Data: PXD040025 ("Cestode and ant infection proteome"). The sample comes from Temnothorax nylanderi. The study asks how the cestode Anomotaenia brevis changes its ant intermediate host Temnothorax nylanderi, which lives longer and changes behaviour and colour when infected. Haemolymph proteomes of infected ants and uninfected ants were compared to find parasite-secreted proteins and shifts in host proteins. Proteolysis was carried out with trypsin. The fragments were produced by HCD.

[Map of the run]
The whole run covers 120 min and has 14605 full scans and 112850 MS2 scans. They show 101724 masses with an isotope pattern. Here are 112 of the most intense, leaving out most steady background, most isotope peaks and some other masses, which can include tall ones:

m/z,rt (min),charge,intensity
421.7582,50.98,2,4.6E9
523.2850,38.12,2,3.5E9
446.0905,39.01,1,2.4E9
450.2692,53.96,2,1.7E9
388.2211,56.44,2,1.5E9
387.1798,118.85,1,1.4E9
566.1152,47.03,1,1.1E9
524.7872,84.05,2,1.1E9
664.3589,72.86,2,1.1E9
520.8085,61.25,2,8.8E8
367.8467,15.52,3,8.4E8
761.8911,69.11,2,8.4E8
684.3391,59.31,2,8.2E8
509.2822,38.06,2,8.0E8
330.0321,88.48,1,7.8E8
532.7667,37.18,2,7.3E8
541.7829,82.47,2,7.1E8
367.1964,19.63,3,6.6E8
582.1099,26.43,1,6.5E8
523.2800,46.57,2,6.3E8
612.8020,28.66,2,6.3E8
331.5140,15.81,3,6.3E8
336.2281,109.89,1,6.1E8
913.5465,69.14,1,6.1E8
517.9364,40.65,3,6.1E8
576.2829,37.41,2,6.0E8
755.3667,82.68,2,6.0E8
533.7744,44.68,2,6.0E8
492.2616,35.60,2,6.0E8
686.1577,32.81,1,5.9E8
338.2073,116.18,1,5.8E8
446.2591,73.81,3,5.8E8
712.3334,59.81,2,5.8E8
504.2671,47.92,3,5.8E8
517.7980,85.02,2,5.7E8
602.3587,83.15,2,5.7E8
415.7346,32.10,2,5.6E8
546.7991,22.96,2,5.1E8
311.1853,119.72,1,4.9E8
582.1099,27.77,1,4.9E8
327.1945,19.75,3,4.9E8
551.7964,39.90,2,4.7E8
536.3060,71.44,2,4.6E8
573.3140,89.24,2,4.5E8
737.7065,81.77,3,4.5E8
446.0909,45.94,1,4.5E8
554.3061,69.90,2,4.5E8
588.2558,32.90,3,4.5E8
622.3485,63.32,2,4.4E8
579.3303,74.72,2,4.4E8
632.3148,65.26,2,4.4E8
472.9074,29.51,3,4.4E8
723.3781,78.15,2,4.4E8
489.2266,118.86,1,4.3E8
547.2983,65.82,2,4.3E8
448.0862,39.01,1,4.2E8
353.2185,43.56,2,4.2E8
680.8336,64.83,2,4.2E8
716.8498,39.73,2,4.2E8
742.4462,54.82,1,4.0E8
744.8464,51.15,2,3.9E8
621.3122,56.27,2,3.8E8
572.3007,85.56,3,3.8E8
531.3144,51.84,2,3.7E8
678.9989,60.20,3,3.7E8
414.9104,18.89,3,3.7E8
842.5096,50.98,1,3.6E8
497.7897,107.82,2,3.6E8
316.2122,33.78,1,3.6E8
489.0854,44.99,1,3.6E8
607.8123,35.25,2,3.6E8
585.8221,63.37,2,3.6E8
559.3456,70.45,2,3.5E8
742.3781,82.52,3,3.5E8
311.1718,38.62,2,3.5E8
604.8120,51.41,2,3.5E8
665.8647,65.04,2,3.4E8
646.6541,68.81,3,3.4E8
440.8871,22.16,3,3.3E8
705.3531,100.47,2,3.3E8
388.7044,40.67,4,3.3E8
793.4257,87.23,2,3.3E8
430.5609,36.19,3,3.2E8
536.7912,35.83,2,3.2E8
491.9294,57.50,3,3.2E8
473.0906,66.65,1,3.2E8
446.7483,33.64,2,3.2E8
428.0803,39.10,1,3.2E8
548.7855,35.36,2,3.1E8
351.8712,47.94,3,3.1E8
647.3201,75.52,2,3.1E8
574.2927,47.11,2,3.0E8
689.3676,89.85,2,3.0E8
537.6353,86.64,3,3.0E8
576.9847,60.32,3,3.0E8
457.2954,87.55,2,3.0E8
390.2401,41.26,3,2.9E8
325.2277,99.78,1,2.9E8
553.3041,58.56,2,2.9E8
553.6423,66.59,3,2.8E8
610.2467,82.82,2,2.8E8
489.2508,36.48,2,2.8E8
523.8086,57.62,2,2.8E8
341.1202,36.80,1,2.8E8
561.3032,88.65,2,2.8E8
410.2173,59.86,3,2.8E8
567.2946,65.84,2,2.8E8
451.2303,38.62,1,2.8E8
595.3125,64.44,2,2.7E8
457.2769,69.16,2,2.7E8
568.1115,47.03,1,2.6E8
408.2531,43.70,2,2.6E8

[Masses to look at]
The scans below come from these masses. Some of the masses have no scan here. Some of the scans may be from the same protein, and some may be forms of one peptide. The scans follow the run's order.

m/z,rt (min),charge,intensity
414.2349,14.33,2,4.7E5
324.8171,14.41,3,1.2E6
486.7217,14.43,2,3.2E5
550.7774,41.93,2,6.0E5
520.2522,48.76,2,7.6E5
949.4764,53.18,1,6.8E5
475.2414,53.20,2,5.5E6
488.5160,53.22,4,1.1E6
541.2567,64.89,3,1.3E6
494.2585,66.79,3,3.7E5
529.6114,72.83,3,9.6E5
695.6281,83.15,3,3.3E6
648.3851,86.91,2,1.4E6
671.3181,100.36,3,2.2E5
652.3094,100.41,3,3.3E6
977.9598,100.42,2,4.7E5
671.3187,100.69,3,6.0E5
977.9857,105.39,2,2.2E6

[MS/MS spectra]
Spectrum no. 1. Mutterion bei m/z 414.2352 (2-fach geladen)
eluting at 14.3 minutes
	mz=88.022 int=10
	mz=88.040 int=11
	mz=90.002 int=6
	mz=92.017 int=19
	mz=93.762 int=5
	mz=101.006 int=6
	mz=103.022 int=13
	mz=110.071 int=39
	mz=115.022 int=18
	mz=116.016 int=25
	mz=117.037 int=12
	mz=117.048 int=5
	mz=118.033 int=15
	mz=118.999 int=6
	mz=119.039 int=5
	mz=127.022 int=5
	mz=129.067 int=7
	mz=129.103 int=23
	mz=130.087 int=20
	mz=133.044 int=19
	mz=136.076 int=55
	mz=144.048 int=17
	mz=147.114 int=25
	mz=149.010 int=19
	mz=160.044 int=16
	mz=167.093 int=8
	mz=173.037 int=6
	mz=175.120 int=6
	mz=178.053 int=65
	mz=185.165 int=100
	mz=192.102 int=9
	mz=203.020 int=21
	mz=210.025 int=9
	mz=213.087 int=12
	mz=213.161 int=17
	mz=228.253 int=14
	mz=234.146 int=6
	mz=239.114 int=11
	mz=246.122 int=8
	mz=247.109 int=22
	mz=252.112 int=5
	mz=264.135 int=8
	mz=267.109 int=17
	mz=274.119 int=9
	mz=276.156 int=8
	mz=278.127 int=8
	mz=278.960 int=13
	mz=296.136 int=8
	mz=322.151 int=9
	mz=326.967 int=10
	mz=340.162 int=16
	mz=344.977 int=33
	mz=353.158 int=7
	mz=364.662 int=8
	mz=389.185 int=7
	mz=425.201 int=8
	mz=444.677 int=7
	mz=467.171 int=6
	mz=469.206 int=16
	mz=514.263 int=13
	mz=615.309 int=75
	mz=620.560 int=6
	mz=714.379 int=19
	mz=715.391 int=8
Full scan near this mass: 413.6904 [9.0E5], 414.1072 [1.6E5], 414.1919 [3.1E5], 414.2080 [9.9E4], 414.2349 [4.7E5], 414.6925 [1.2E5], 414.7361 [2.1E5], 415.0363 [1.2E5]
Assigned peaks:
147.114,y1 +K
276.156,y2 +E
514.263,y4 +TH
615.309,y5 +T
714.379,y6 +V
213.161,b2 +LV
129.103,y1-H2O
130.087,y1-NH3
185.165,a2
322.151,int TTH-H2O
340.162,int TTH
469.206,int TTHE
110.071,imm(H)
Peptide: LVTTHEK
Reliability: moderate

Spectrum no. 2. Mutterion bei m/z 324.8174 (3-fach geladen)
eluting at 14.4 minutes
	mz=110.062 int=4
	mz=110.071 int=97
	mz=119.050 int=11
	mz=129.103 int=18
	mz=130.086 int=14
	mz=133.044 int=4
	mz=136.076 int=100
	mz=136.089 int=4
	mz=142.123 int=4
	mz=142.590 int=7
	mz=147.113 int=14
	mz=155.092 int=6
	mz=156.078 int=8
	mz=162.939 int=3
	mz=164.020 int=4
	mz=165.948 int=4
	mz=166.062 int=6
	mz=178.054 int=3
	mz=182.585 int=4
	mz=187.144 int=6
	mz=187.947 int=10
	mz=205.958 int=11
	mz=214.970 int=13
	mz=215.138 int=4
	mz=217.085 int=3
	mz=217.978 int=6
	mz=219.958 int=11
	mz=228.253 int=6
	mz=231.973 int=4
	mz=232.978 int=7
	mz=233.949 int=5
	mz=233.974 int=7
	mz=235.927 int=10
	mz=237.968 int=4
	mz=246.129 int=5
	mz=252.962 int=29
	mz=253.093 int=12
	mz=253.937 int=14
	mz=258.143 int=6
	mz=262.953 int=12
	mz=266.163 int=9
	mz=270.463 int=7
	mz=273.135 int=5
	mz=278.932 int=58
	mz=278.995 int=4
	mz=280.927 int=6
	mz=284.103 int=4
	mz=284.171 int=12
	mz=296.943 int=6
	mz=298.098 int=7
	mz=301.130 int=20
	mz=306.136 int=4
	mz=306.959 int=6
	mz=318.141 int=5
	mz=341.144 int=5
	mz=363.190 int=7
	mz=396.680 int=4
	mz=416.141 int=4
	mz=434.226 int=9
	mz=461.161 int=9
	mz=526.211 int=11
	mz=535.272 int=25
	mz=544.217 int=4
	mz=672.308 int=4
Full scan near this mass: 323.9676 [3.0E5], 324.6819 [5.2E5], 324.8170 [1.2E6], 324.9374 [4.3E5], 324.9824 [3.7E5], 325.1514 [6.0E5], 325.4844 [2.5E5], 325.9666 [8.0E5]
Assigned peaks:
147.113,y1 +K
284.171,y2 +H
142.590,y2++
672.308,y5 +C[Carbamidomethyl]LD
270.463,y6+++ +H
301.130,b2 +YH
461.161,b3 +C[Carbamidomethyl]
129.103,y1-H2O
130.086,y1-NH3
266.163,y2-H2O
396.680,y6-NH3++
273.135,a2
526.211,int HC[Carbamidomethyl]LD
110.071,imm(H)
133.044,imm(C(cam))
136.076,imm(Y)
Peptide: YHC[Carbamidomethyl]LDHK
Reliability: high

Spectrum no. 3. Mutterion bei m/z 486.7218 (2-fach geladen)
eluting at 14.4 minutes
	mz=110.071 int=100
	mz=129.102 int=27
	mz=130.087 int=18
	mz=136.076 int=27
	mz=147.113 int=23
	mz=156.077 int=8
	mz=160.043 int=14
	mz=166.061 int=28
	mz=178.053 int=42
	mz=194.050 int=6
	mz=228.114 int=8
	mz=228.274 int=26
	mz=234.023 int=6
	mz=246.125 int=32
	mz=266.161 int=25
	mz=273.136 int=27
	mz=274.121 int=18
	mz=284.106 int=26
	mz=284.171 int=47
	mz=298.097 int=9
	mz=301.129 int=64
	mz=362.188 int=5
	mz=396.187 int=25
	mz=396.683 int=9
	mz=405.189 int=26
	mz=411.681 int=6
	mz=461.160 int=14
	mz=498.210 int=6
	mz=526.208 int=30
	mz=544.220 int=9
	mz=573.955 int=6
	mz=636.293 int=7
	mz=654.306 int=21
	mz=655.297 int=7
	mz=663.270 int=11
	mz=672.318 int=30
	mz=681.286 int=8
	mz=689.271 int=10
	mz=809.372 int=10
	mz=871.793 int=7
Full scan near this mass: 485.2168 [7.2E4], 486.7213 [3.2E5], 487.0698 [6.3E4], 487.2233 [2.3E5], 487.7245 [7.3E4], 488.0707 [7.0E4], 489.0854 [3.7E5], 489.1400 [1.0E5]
The same neutral mass as scan 2, in a different charge state and at about the same time. Recurring here: scan 2's b2, b3, y1, y2 and y5.
Assigned peaks:
147.113,y1 +K
284.171,y2 +H
672.318,y5 +C[Carbamidomethyl]LD
809.372,y6 +H
405.189,y6++
301.129,b2 +YH
461.160,b3 +C[Carbamidomethyl]
689.271,b5 +LD
129.102,y1-H2O
130.087,y1-NH3
266.161,y2-H2O
654.306,y5-H2O
396.187,y6-H2O++
273.136,a2
246.125,int C[Carbamidomethyl]L-CO
274.121,int C[Carbamidomethyl]L
298.097,int HC[Carbamidomethyl]
526.208,int HC[Carbamidomethyl]LD
110.071,imm(H)
136.076,imm(Y)
Peptide: YHC[Carbamidomethyl]LDHK
Reliability: very high

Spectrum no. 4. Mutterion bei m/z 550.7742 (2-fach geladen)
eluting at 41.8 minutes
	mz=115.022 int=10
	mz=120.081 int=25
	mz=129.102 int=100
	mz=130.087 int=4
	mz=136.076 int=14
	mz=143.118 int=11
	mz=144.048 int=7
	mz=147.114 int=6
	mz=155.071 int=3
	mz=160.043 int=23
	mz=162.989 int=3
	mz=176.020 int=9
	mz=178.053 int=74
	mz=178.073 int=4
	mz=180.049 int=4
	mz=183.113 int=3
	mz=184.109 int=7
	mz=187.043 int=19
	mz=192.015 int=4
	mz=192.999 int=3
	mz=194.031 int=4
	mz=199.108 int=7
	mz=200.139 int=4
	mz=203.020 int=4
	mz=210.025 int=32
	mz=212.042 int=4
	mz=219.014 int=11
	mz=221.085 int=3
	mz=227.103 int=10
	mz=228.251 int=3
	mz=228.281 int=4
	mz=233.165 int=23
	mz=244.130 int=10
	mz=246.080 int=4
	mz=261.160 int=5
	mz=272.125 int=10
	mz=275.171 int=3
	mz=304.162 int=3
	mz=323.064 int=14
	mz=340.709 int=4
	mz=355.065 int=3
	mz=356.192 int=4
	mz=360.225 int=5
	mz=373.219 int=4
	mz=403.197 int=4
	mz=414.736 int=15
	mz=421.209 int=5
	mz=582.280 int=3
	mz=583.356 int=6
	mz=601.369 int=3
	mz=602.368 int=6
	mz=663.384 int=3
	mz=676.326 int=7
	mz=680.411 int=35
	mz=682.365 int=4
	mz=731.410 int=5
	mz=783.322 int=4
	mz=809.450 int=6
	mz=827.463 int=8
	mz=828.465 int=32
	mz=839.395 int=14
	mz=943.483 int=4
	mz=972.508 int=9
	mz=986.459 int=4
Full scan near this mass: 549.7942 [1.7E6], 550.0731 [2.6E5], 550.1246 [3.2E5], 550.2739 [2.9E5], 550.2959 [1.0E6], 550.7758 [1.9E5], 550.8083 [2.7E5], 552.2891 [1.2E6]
Assigned peaks:
147.114,y1 +K
275.171,y2 +Q
676.326,y6
839.395,y7 +Y
986.459,y8 +F
261.160,b2 +LF
129.102,y1-H2O
130.087,y1-NH3
233.165,a2
120.081,imm(F)
136.076,imm(Y)
Peptide: LFYSNAEQK isolated at M+1
Reliability: moderate

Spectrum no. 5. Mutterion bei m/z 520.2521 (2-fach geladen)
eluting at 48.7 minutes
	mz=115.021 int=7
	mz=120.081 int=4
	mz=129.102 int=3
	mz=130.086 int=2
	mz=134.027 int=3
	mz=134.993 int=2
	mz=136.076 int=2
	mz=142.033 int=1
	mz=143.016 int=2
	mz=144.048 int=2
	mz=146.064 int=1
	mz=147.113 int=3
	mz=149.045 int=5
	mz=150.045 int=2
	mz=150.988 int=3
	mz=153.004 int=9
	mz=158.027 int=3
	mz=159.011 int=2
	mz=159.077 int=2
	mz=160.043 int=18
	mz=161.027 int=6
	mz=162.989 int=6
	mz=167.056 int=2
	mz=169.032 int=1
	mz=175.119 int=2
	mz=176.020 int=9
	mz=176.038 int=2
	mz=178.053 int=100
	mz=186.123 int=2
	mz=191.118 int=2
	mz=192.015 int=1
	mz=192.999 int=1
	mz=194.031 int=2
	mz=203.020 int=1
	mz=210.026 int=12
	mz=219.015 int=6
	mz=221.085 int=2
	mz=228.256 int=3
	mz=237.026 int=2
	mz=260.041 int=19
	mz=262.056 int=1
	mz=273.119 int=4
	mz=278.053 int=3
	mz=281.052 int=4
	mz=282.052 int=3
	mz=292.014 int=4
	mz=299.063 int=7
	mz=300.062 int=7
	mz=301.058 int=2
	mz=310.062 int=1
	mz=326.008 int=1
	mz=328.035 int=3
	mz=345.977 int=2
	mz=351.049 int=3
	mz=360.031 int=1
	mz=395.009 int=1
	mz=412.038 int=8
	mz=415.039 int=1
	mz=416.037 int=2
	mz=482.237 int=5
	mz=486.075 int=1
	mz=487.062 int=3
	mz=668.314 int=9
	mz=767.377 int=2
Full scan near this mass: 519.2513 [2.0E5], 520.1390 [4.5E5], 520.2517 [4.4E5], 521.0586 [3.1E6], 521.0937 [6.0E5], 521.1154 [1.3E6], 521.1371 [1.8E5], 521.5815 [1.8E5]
Assigned peaks:
175.119,y1 +R
482.237,y4 +GSY
668.314,y5 +W
767.377,y6 +V
159.077,b2 +TG
273.119,b3 +N
136.076,imm(Y)
Peptide: TGNVWGSYR
Reliability: high

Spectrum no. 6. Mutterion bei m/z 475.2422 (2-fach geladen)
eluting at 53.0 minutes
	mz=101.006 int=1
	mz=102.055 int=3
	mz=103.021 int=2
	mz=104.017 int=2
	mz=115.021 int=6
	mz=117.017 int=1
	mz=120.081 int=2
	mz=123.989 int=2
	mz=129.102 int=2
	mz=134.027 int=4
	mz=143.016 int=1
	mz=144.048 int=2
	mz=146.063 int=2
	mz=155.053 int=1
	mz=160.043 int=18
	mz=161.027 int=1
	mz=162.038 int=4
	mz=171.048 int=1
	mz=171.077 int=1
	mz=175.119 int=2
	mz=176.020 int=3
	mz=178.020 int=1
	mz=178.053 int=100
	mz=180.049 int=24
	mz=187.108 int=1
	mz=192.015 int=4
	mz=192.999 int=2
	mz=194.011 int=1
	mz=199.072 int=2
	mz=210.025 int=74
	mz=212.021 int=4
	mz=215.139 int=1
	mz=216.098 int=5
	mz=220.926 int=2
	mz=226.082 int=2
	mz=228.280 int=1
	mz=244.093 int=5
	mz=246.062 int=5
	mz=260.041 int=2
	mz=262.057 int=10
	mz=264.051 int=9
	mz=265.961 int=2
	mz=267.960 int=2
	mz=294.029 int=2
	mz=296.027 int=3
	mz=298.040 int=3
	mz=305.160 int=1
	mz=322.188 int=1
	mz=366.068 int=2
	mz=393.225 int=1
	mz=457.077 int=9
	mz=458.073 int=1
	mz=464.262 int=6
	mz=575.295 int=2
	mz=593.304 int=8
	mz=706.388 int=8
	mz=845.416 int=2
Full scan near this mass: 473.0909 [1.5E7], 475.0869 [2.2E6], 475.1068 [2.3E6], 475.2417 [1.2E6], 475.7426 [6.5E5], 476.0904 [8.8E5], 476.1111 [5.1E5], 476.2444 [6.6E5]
Assigned peaks:
175.119,y1 +R
322.188,y2 +F
393.225,y3 +A
464.262,y4 +A
593.304,y5 +E
706.388,y6 +I
244.093,b2 +NE
305.160,y2-NH3
575.295,y5-H2O
226.082,b2-H2O
216.098,a2
102.055,imm(E)
120.081,imm(F)
Peptide: NEIEAAFR
Reliability: high

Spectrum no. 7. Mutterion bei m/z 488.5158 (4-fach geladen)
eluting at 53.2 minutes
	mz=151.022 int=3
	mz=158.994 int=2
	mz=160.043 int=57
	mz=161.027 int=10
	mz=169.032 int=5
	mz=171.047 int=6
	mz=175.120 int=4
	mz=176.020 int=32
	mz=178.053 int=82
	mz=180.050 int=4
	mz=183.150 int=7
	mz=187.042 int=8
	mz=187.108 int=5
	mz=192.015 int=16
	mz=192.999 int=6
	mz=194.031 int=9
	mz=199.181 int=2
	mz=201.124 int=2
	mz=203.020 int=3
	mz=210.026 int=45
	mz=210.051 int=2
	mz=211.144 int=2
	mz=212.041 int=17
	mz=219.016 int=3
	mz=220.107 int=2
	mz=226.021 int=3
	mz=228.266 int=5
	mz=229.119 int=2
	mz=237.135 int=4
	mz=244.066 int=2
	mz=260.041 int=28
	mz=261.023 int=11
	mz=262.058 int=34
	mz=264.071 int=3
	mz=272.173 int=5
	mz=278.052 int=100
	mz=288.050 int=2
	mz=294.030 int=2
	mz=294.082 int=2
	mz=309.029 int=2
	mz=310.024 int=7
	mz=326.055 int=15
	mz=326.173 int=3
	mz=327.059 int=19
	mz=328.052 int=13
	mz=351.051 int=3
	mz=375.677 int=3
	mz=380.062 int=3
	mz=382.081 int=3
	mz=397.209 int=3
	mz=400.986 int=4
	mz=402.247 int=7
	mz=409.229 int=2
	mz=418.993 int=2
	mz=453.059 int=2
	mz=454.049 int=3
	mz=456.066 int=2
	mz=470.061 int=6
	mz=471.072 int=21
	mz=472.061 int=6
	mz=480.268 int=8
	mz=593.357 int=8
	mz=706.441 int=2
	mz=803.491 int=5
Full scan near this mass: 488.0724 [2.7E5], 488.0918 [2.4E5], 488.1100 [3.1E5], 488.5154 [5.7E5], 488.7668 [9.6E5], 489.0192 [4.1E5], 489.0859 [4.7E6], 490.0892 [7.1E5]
Assigned peaks:
175.120,y1 +R
272.173,y2 +P
409.229,y3 +H
480.268,y4 +A
593.357,y5 +L
706.441,y6 +L
803.491,y7 +P
402.247,y7++
237.135,b2 +VH
Peptide: VHKEEEPLDAPLLAHPR
Reliability: high

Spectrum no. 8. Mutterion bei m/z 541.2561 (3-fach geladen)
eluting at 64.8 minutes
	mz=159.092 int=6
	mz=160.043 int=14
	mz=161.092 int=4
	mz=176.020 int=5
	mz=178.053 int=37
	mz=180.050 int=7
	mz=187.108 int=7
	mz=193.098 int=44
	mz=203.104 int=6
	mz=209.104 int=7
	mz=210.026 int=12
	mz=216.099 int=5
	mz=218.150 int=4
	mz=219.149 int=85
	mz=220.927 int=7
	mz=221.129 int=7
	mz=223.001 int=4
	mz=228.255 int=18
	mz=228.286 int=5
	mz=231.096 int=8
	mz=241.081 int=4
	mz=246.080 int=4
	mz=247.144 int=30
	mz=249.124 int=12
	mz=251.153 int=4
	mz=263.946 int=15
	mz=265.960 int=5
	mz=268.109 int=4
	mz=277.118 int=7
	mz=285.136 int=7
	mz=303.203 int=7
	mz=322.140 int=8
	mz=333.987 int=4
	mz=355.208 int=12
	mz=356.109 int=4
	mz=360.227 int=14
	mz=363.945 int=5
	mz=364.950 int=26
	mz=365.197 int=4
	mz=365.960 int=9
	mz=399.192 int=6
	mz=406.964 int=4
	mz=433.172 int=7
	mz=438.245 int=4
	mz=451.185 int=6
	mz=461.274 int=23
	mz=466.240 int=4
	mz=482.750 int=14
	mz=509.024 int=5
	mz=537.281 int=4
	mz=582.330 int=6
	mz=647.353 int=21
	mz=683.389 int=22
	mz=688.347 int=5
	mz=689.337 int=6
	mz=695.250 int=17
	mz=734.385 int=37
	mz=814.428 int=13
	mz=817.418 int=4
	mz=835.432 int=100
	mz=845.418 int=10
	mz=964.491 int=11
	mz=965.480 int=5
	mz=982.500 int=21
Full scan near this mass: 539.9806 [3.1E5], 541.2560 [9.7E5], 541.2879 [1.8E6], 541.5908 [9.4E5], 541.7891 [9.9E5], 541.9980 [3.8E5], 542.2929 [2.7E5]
Assigned peaks: -
Peptide: unidentified

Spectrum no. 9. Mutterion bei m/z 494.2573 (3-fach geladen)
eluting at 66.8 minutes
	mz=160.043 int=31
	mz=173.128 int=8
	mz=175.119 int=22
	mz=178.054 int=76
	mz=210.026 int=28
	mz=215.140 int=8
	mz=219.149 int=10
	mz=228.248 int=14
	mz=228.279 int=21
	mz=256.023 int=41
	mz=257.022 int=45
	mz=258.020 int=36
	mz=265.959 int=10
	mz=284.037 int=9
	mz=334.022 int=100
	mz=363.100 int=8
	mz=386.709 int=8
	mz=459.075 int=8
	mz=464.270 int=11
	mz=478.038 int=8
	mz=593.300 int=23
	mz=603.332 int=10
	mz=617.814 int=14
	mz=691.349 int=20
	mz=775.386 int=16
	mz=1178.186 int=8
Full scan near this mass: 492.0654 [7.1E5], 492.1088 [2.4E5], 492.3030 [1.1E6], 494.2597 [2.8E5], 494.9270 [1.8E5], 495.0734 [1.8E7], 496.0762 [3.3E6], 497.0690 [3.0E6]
Against scan 6, this peptide measures about 531.28 Da heavier. Shared peaks include scan 6's y1, y4 and y5. Moved by the same mass: scan 6's b2 to 775.386 (b6 here).
Assigned peaks:
175.119,y1 +R
464.270,y4 +AAF
593.300,y5 +E
617.814,y10++
691.349,y11++ +F
775.386,b6
219.149,a2
Peptide: VFERNEIEAAFR
Reliability: high

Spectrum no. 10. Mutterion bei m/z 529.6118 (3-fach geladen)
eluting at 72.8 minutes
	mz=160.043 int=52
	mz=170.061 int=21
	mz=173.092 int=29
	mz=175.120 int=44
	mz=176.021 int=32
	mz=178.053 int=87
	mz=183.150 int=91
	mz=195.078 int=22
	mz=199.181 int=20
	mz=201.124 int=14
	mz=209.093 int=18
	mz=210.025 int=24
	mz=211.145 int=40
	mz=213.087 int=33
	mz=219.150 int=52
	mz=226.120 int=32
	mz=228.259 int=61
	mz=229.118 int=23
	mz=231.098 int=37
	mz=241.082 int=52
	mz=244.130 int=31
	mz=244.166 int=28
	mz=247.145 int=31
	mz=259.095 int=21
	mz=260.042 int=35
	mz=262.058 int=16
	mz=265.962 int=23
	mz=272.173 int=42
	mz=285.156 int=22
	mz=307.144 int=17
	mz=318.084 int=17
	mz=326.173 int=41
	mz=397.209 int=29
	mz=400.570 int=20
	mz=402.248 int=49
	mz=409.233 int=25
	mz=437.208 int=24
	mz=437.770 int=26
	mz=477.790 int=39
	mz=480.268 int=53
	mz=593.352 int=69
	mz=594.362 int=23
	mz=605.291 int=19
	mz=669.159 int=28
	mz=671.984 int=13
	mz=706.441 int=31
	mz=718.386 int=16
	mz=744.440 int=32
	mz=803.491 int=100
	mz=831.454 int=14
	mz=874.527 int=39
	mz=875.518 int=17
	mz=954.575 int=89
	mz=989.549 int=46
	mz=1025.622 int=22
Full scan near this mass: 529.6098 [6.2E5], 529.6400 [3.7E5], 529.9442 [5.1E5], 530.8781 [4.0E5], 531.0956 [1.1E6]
Relative to scan 7, this peptide measures about 364.22 Da lighter. The peaks in common include that scan's y1, y2, y3, y4, y5, y6, y7 and y7++.
Assigned peaks:
175.120,y1 +R
272.173,y2 +P
409.233,y3 +H
480.268,y4 +A
593.352,y5 +L
706.441,y6 +L
803.491,y7 +P
402.248,y7++
874.527,y8 +A
437.770,y8++
989.549,y9 +D
400.570,y11+++ +PL
259.095,b2 +EE
241.082,b2-H2O
231.098,a2
326.173,int PLD
397.209,int PLDA
Peptide: EEEPLDAPLLAHPR
Reliability: very high

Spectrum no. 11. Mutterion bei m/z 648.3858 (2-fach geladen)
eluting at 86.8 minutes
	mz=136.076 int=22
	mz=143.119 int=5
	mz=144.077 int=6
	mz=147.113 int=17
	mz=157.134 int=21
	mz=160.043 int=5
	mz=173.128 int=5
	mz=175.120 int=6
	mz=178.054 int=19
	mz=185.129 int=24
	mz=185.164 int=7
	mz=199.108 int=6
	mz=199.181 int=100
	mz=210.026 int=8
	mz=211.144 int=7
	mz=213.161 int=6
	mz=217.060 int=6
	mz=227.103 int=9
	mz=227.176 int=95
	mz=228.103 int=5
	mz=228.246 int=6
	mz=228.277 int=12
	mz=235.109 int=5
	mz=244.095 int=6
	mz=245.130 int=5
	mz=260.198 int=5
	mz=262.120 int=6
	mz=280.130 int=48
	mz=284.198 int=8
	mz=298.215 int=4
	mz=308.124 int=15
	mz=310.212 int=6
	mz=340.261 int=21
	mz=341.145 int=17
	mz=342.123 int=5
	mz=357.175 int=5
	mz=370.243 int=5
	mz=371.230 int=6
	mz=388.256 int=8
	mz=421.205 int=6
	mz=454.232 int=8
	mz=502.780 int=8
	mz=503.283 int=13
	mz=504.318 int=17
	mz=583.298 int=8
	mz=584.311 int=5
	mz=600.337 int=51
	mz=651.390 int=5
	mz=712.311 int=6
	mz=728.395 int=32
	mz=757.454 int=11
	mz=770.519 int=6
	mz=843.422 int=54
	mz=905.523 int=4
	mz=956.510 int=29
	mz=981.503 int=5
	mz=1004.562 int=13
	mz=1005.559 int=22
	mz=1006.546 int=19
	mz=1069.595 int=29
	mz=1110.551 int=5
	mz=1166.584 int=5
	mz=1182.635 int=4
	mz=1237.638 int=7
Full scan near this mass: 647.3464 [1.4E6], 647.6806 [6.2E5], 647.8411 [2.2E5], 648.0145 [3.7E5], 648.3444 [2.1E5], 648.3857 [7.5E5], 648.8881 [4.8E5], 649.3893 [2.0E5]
Assigned peaks:
147.113,y1 +K
260.198,y2 +L
388.256,y3 +Q
503.283,y4 +D
600.337,y5 +P
728.395,y7 +GA
843.422,y8 +D
956.510,y9 +I
1069.595,y10 +L
227.176,b2 +LI
340.261,b3 +L
370.243,y3-H2O
371.230,y3-NH3
199.181,a2
244.095,int DQ
341.145,int PDQ
357.175,int DQL
454.232,int PDQL
Peptide: LILIDGAPDQLK
Reliability: low
Not ruled out: LILIDGAPDQIK (low)

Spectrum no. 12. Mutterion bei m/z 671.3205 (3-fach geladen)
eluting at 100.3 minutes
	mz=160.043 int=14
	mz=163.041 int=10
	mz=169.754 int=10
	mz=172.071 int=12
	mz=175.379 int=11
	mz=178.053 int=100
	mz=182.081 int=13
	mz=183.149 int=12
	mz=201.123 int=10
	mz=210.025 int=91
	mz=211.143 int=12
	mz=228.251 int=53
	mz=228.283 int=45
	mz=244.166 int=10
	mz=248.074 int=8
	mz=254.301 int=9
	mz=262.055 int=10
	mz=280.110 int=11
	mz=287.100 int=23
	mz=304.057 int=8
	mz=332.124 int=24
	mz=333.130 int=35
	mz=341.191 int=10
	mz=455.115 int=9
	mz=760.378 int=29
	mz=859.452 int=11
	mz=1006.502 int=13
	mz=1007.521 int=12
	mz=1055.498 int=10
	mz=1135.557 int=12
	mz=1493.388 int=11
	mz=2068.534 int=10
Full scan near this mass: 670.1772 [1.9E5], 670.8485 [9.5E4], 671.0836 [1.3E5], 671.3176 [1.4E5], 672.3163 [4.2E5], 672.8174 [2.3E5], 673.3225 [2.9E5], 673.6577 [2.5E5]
Assigned peaks:
341.191,y2 +H[Carbamidomethyl]K
760.378,y6
859.452,y7 +V
1006.502,y8 +F
1135.557,y9 +E
172.071,b2 +GN
287.100,b3 +D
Peptide: GNDC[Carbamidomethyl]FIGLEFVGFNTH[Carbamidomethyl]K
Reliability: low

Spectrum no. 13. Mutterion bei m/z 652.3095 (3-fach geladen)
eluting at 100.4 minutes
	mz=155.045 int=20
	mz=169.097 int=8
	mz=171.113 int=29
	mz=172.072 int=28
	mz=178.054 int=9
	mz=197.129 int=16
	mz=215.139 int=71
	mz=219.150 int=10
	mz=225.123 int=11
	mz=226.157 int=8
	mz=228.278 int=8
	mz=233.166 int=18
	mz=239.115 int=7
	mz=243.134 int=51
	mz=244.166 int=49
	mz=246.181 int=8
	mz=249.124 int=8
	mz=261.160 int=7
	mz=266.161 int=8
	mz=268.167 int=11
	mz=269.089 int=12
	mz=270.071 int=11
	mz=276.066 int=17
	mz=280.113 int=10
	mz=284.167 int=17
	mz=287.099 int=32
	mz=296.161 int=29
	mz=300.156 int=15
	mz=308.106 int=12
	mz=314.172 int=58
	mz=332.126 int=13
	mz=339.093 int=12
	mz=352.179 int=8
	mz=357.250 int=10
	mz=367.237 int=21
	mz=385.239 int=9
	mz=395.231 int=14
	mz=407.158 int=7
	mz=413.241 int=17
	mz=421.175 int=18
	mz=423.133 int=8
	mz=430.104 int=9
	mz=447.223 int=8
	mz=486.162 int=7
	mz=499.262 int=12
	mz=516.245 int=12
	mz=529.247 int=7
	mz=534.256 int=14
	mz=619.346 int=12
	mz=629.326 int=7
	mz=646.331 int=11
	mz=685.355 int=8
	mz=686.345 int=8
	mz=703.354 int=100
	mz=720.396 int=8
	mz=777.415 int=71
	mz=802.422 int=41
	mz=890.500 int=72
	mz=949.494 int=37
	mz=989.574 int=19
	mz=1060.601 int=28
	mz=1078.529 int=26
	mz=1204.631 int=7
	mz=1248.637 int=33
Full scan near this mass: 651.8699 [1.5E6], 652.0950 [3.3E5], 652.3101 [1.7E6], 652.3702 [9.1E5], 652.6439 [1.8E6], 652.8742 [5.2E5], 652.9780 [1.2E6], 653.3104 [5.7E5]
Assigned peaks:
284.167,y2 +HK
499.262,y4 +NT
646.331,y5 +F
703.354,y6 +G
352.179,y6++
802.422,y7 +V
949.494,y8 +F
1078.529,y9 +E
1248.637,y11 +GL
172.072,b2 +GN
287.099,b3 +D
266.161,y2-H2O
155.045,b2-NH3
269.089,b3-H2O
270.071,b3-NH3
430.104,b4-NH3
300.156,int GLE
413.241,int IGLE
423.133,int DC[Carbamidomethyl]F
447.223,int GLEF
Peptide: GNDC[Carbamidomethyl]FIGLEFVGFNTHK
Reliability: very high

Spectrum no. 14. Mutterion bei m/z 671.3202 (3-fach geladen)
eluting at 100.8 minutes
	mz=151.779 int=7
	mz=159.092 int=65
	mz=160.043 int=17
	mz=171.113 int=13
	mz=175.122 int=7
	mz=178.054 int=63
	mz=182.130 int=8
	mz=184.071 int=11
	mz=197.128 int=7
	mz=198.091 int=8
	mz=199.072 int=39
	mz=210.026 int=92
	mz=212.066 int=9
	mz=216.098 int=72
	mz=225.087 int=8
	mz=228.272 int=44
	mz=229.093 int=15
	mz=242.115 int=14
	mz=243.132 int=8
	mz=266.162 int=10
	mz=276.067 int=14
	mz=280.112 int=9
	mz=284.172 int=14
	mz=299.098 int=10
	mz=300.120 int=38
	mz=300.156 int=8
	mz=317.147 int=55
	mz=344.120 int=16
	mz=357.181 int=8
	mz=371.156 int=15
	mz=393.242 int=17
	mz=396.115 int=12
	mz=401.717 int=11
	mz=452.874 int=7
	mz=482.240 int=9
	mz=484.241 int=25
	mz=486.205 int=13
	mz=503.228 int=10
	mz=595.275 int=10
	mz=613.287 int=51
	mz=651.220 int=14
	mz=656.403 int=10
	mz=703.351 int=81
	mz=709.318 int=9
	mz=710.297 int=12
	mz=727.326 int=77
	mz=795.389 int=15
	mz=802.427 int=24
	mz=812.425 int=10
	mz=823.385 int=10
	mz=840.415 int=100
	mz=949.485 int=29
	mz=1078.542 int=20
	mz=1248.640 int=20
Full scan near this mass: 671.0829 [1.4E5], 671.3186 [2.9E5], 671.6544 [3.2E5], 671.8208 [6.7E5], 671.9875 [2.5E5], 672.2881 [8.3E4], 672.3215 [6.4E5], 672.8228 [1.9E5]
Compared with scan 13, the neutral mass is about 57.03 Da heavier. Shared peaks include scan 13's y2, y6, y7, y8, y9 and y11.
Assigned peaks:
284.172,y2 +HK
703.351,y6
802.427,y7 +V
401.717,y7++
949.485,y8 +F
1078.542,y9 +E
1248.640,y11 +GL
229.093,b2 +[Carbamidomethyl]-GN
344.120,b3 +D
651.220,b5 +C[Carbamidomethyl]F
266.162,y2-H2O
482.240,y4-NH3
212.066,b2-NH3
300.156,int GLE
Peptide: [Carbamidomethyl]-GNDC[Carbamidomethyl]FIGLEFVGFNTHK
Reliability: moderate

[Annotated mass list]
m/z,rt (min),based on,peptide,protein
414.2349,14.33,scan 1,LVTTHEK (uncertain),"oleoyl-[acyl-carrier-protein] hydrolase (A0A6J1PYH2), if the peptide is right"
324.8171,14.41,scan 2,YHC[Carbamidomethyl]LDHK,oleoyl-[acyl-carrier-protein] hydrolase (A0A6J1PYH2)
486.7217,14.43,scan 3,YHC[Carbamidomethyl]LDHK,oleoyl-[acyl-carrier-protein] hydrolase (A0A6J1PYH2)
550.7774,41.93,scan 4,LFYSNAEQK isolated at M+1 (uncertain),"oleoyl-[acyl-carrier-protein] hydrolase (A0A6J1PYH2), if the peptide is right"
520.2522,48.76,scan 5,TGNVWGSYR,oleoyl-[acyl-carrier-protein] hydrolase (A0A6J1PYH2)
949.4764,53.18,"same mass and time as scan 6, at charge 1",NEIEAAFR,oleoyl-[acyl-carrier-protein] hydrolase (A0A6J1PYH2)
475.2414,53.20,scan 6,NEIEAAFR,oleoyl-[acyl-carrier-protein] hydrolase (A0A6J1PYH2)
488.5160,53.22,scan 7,VHKEEEPLDAPLLAHPR,oleoyl-[acyl-carrier-protein] hydrolase (A0A6J1PYH2)
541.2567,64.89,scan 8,not assigned,-
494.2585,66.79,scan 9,VFERNEIEAAFR,oleoyl-[acyl-carrier-protein] hydrolase (A0A6J1PYH2)
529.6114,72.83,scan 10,EEEPLDAPLLAHPR,oleoyl-[acyl-carrier-protein] hydrolase (A0A6J1PYH2)
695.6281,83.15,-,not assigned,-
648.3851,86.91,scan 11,LILIDGAPDQLK (I or L uncertain),oleoyl-[acyl-carrier-protein] hydrolase (A0A6J1PYH2)
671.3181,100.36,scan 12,GNDC[Carbamidomethyl]FIGLEFVGFNTH[Carbamidomethyl]K (only a guess),"oleoyl-[acyl-carrier-protein] hydrolase (A0A6J1PYH2), if the peptide is right"
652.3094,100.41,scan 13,GNDC[Carbamidomethyl]FIGLEFVGFNTHK,oleoyl-[acyl-carrier-protein] hydrolase (A0A6J1PYH2)
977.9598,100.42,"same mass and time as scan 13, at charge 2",GNDC[Carbamidomethyl]FIGLEFVGFNTHK,oleoyl-[acyl-carrier-protein] hydrolase (A0A6J1PYH2)
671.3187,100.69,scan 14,[Carbamidomethyl]-GNDC[Carbamidomethyl]FIGLEFVGFNTHK (uncertain),"oleoyl-[acyl-carrier-protein] hydrolase (A0A6J1PYH2), if the peptide is right"
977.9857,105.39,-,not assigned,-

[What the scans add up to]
- Scans 2, 3, 5, 6, 7, 9, 10, 11 and 13: 8 peptides of oleoyl-[acyl-carrier-protein] hydrolase (LOC112455841, A0A6J1PYH2, Temnothorax curvispinosus). These scans cover residues 591-599, 670-686, 906-917, 932-955 and 1401-1412 of its 1574 residues. Scans 1, 4, 12 and 14 may belong here too.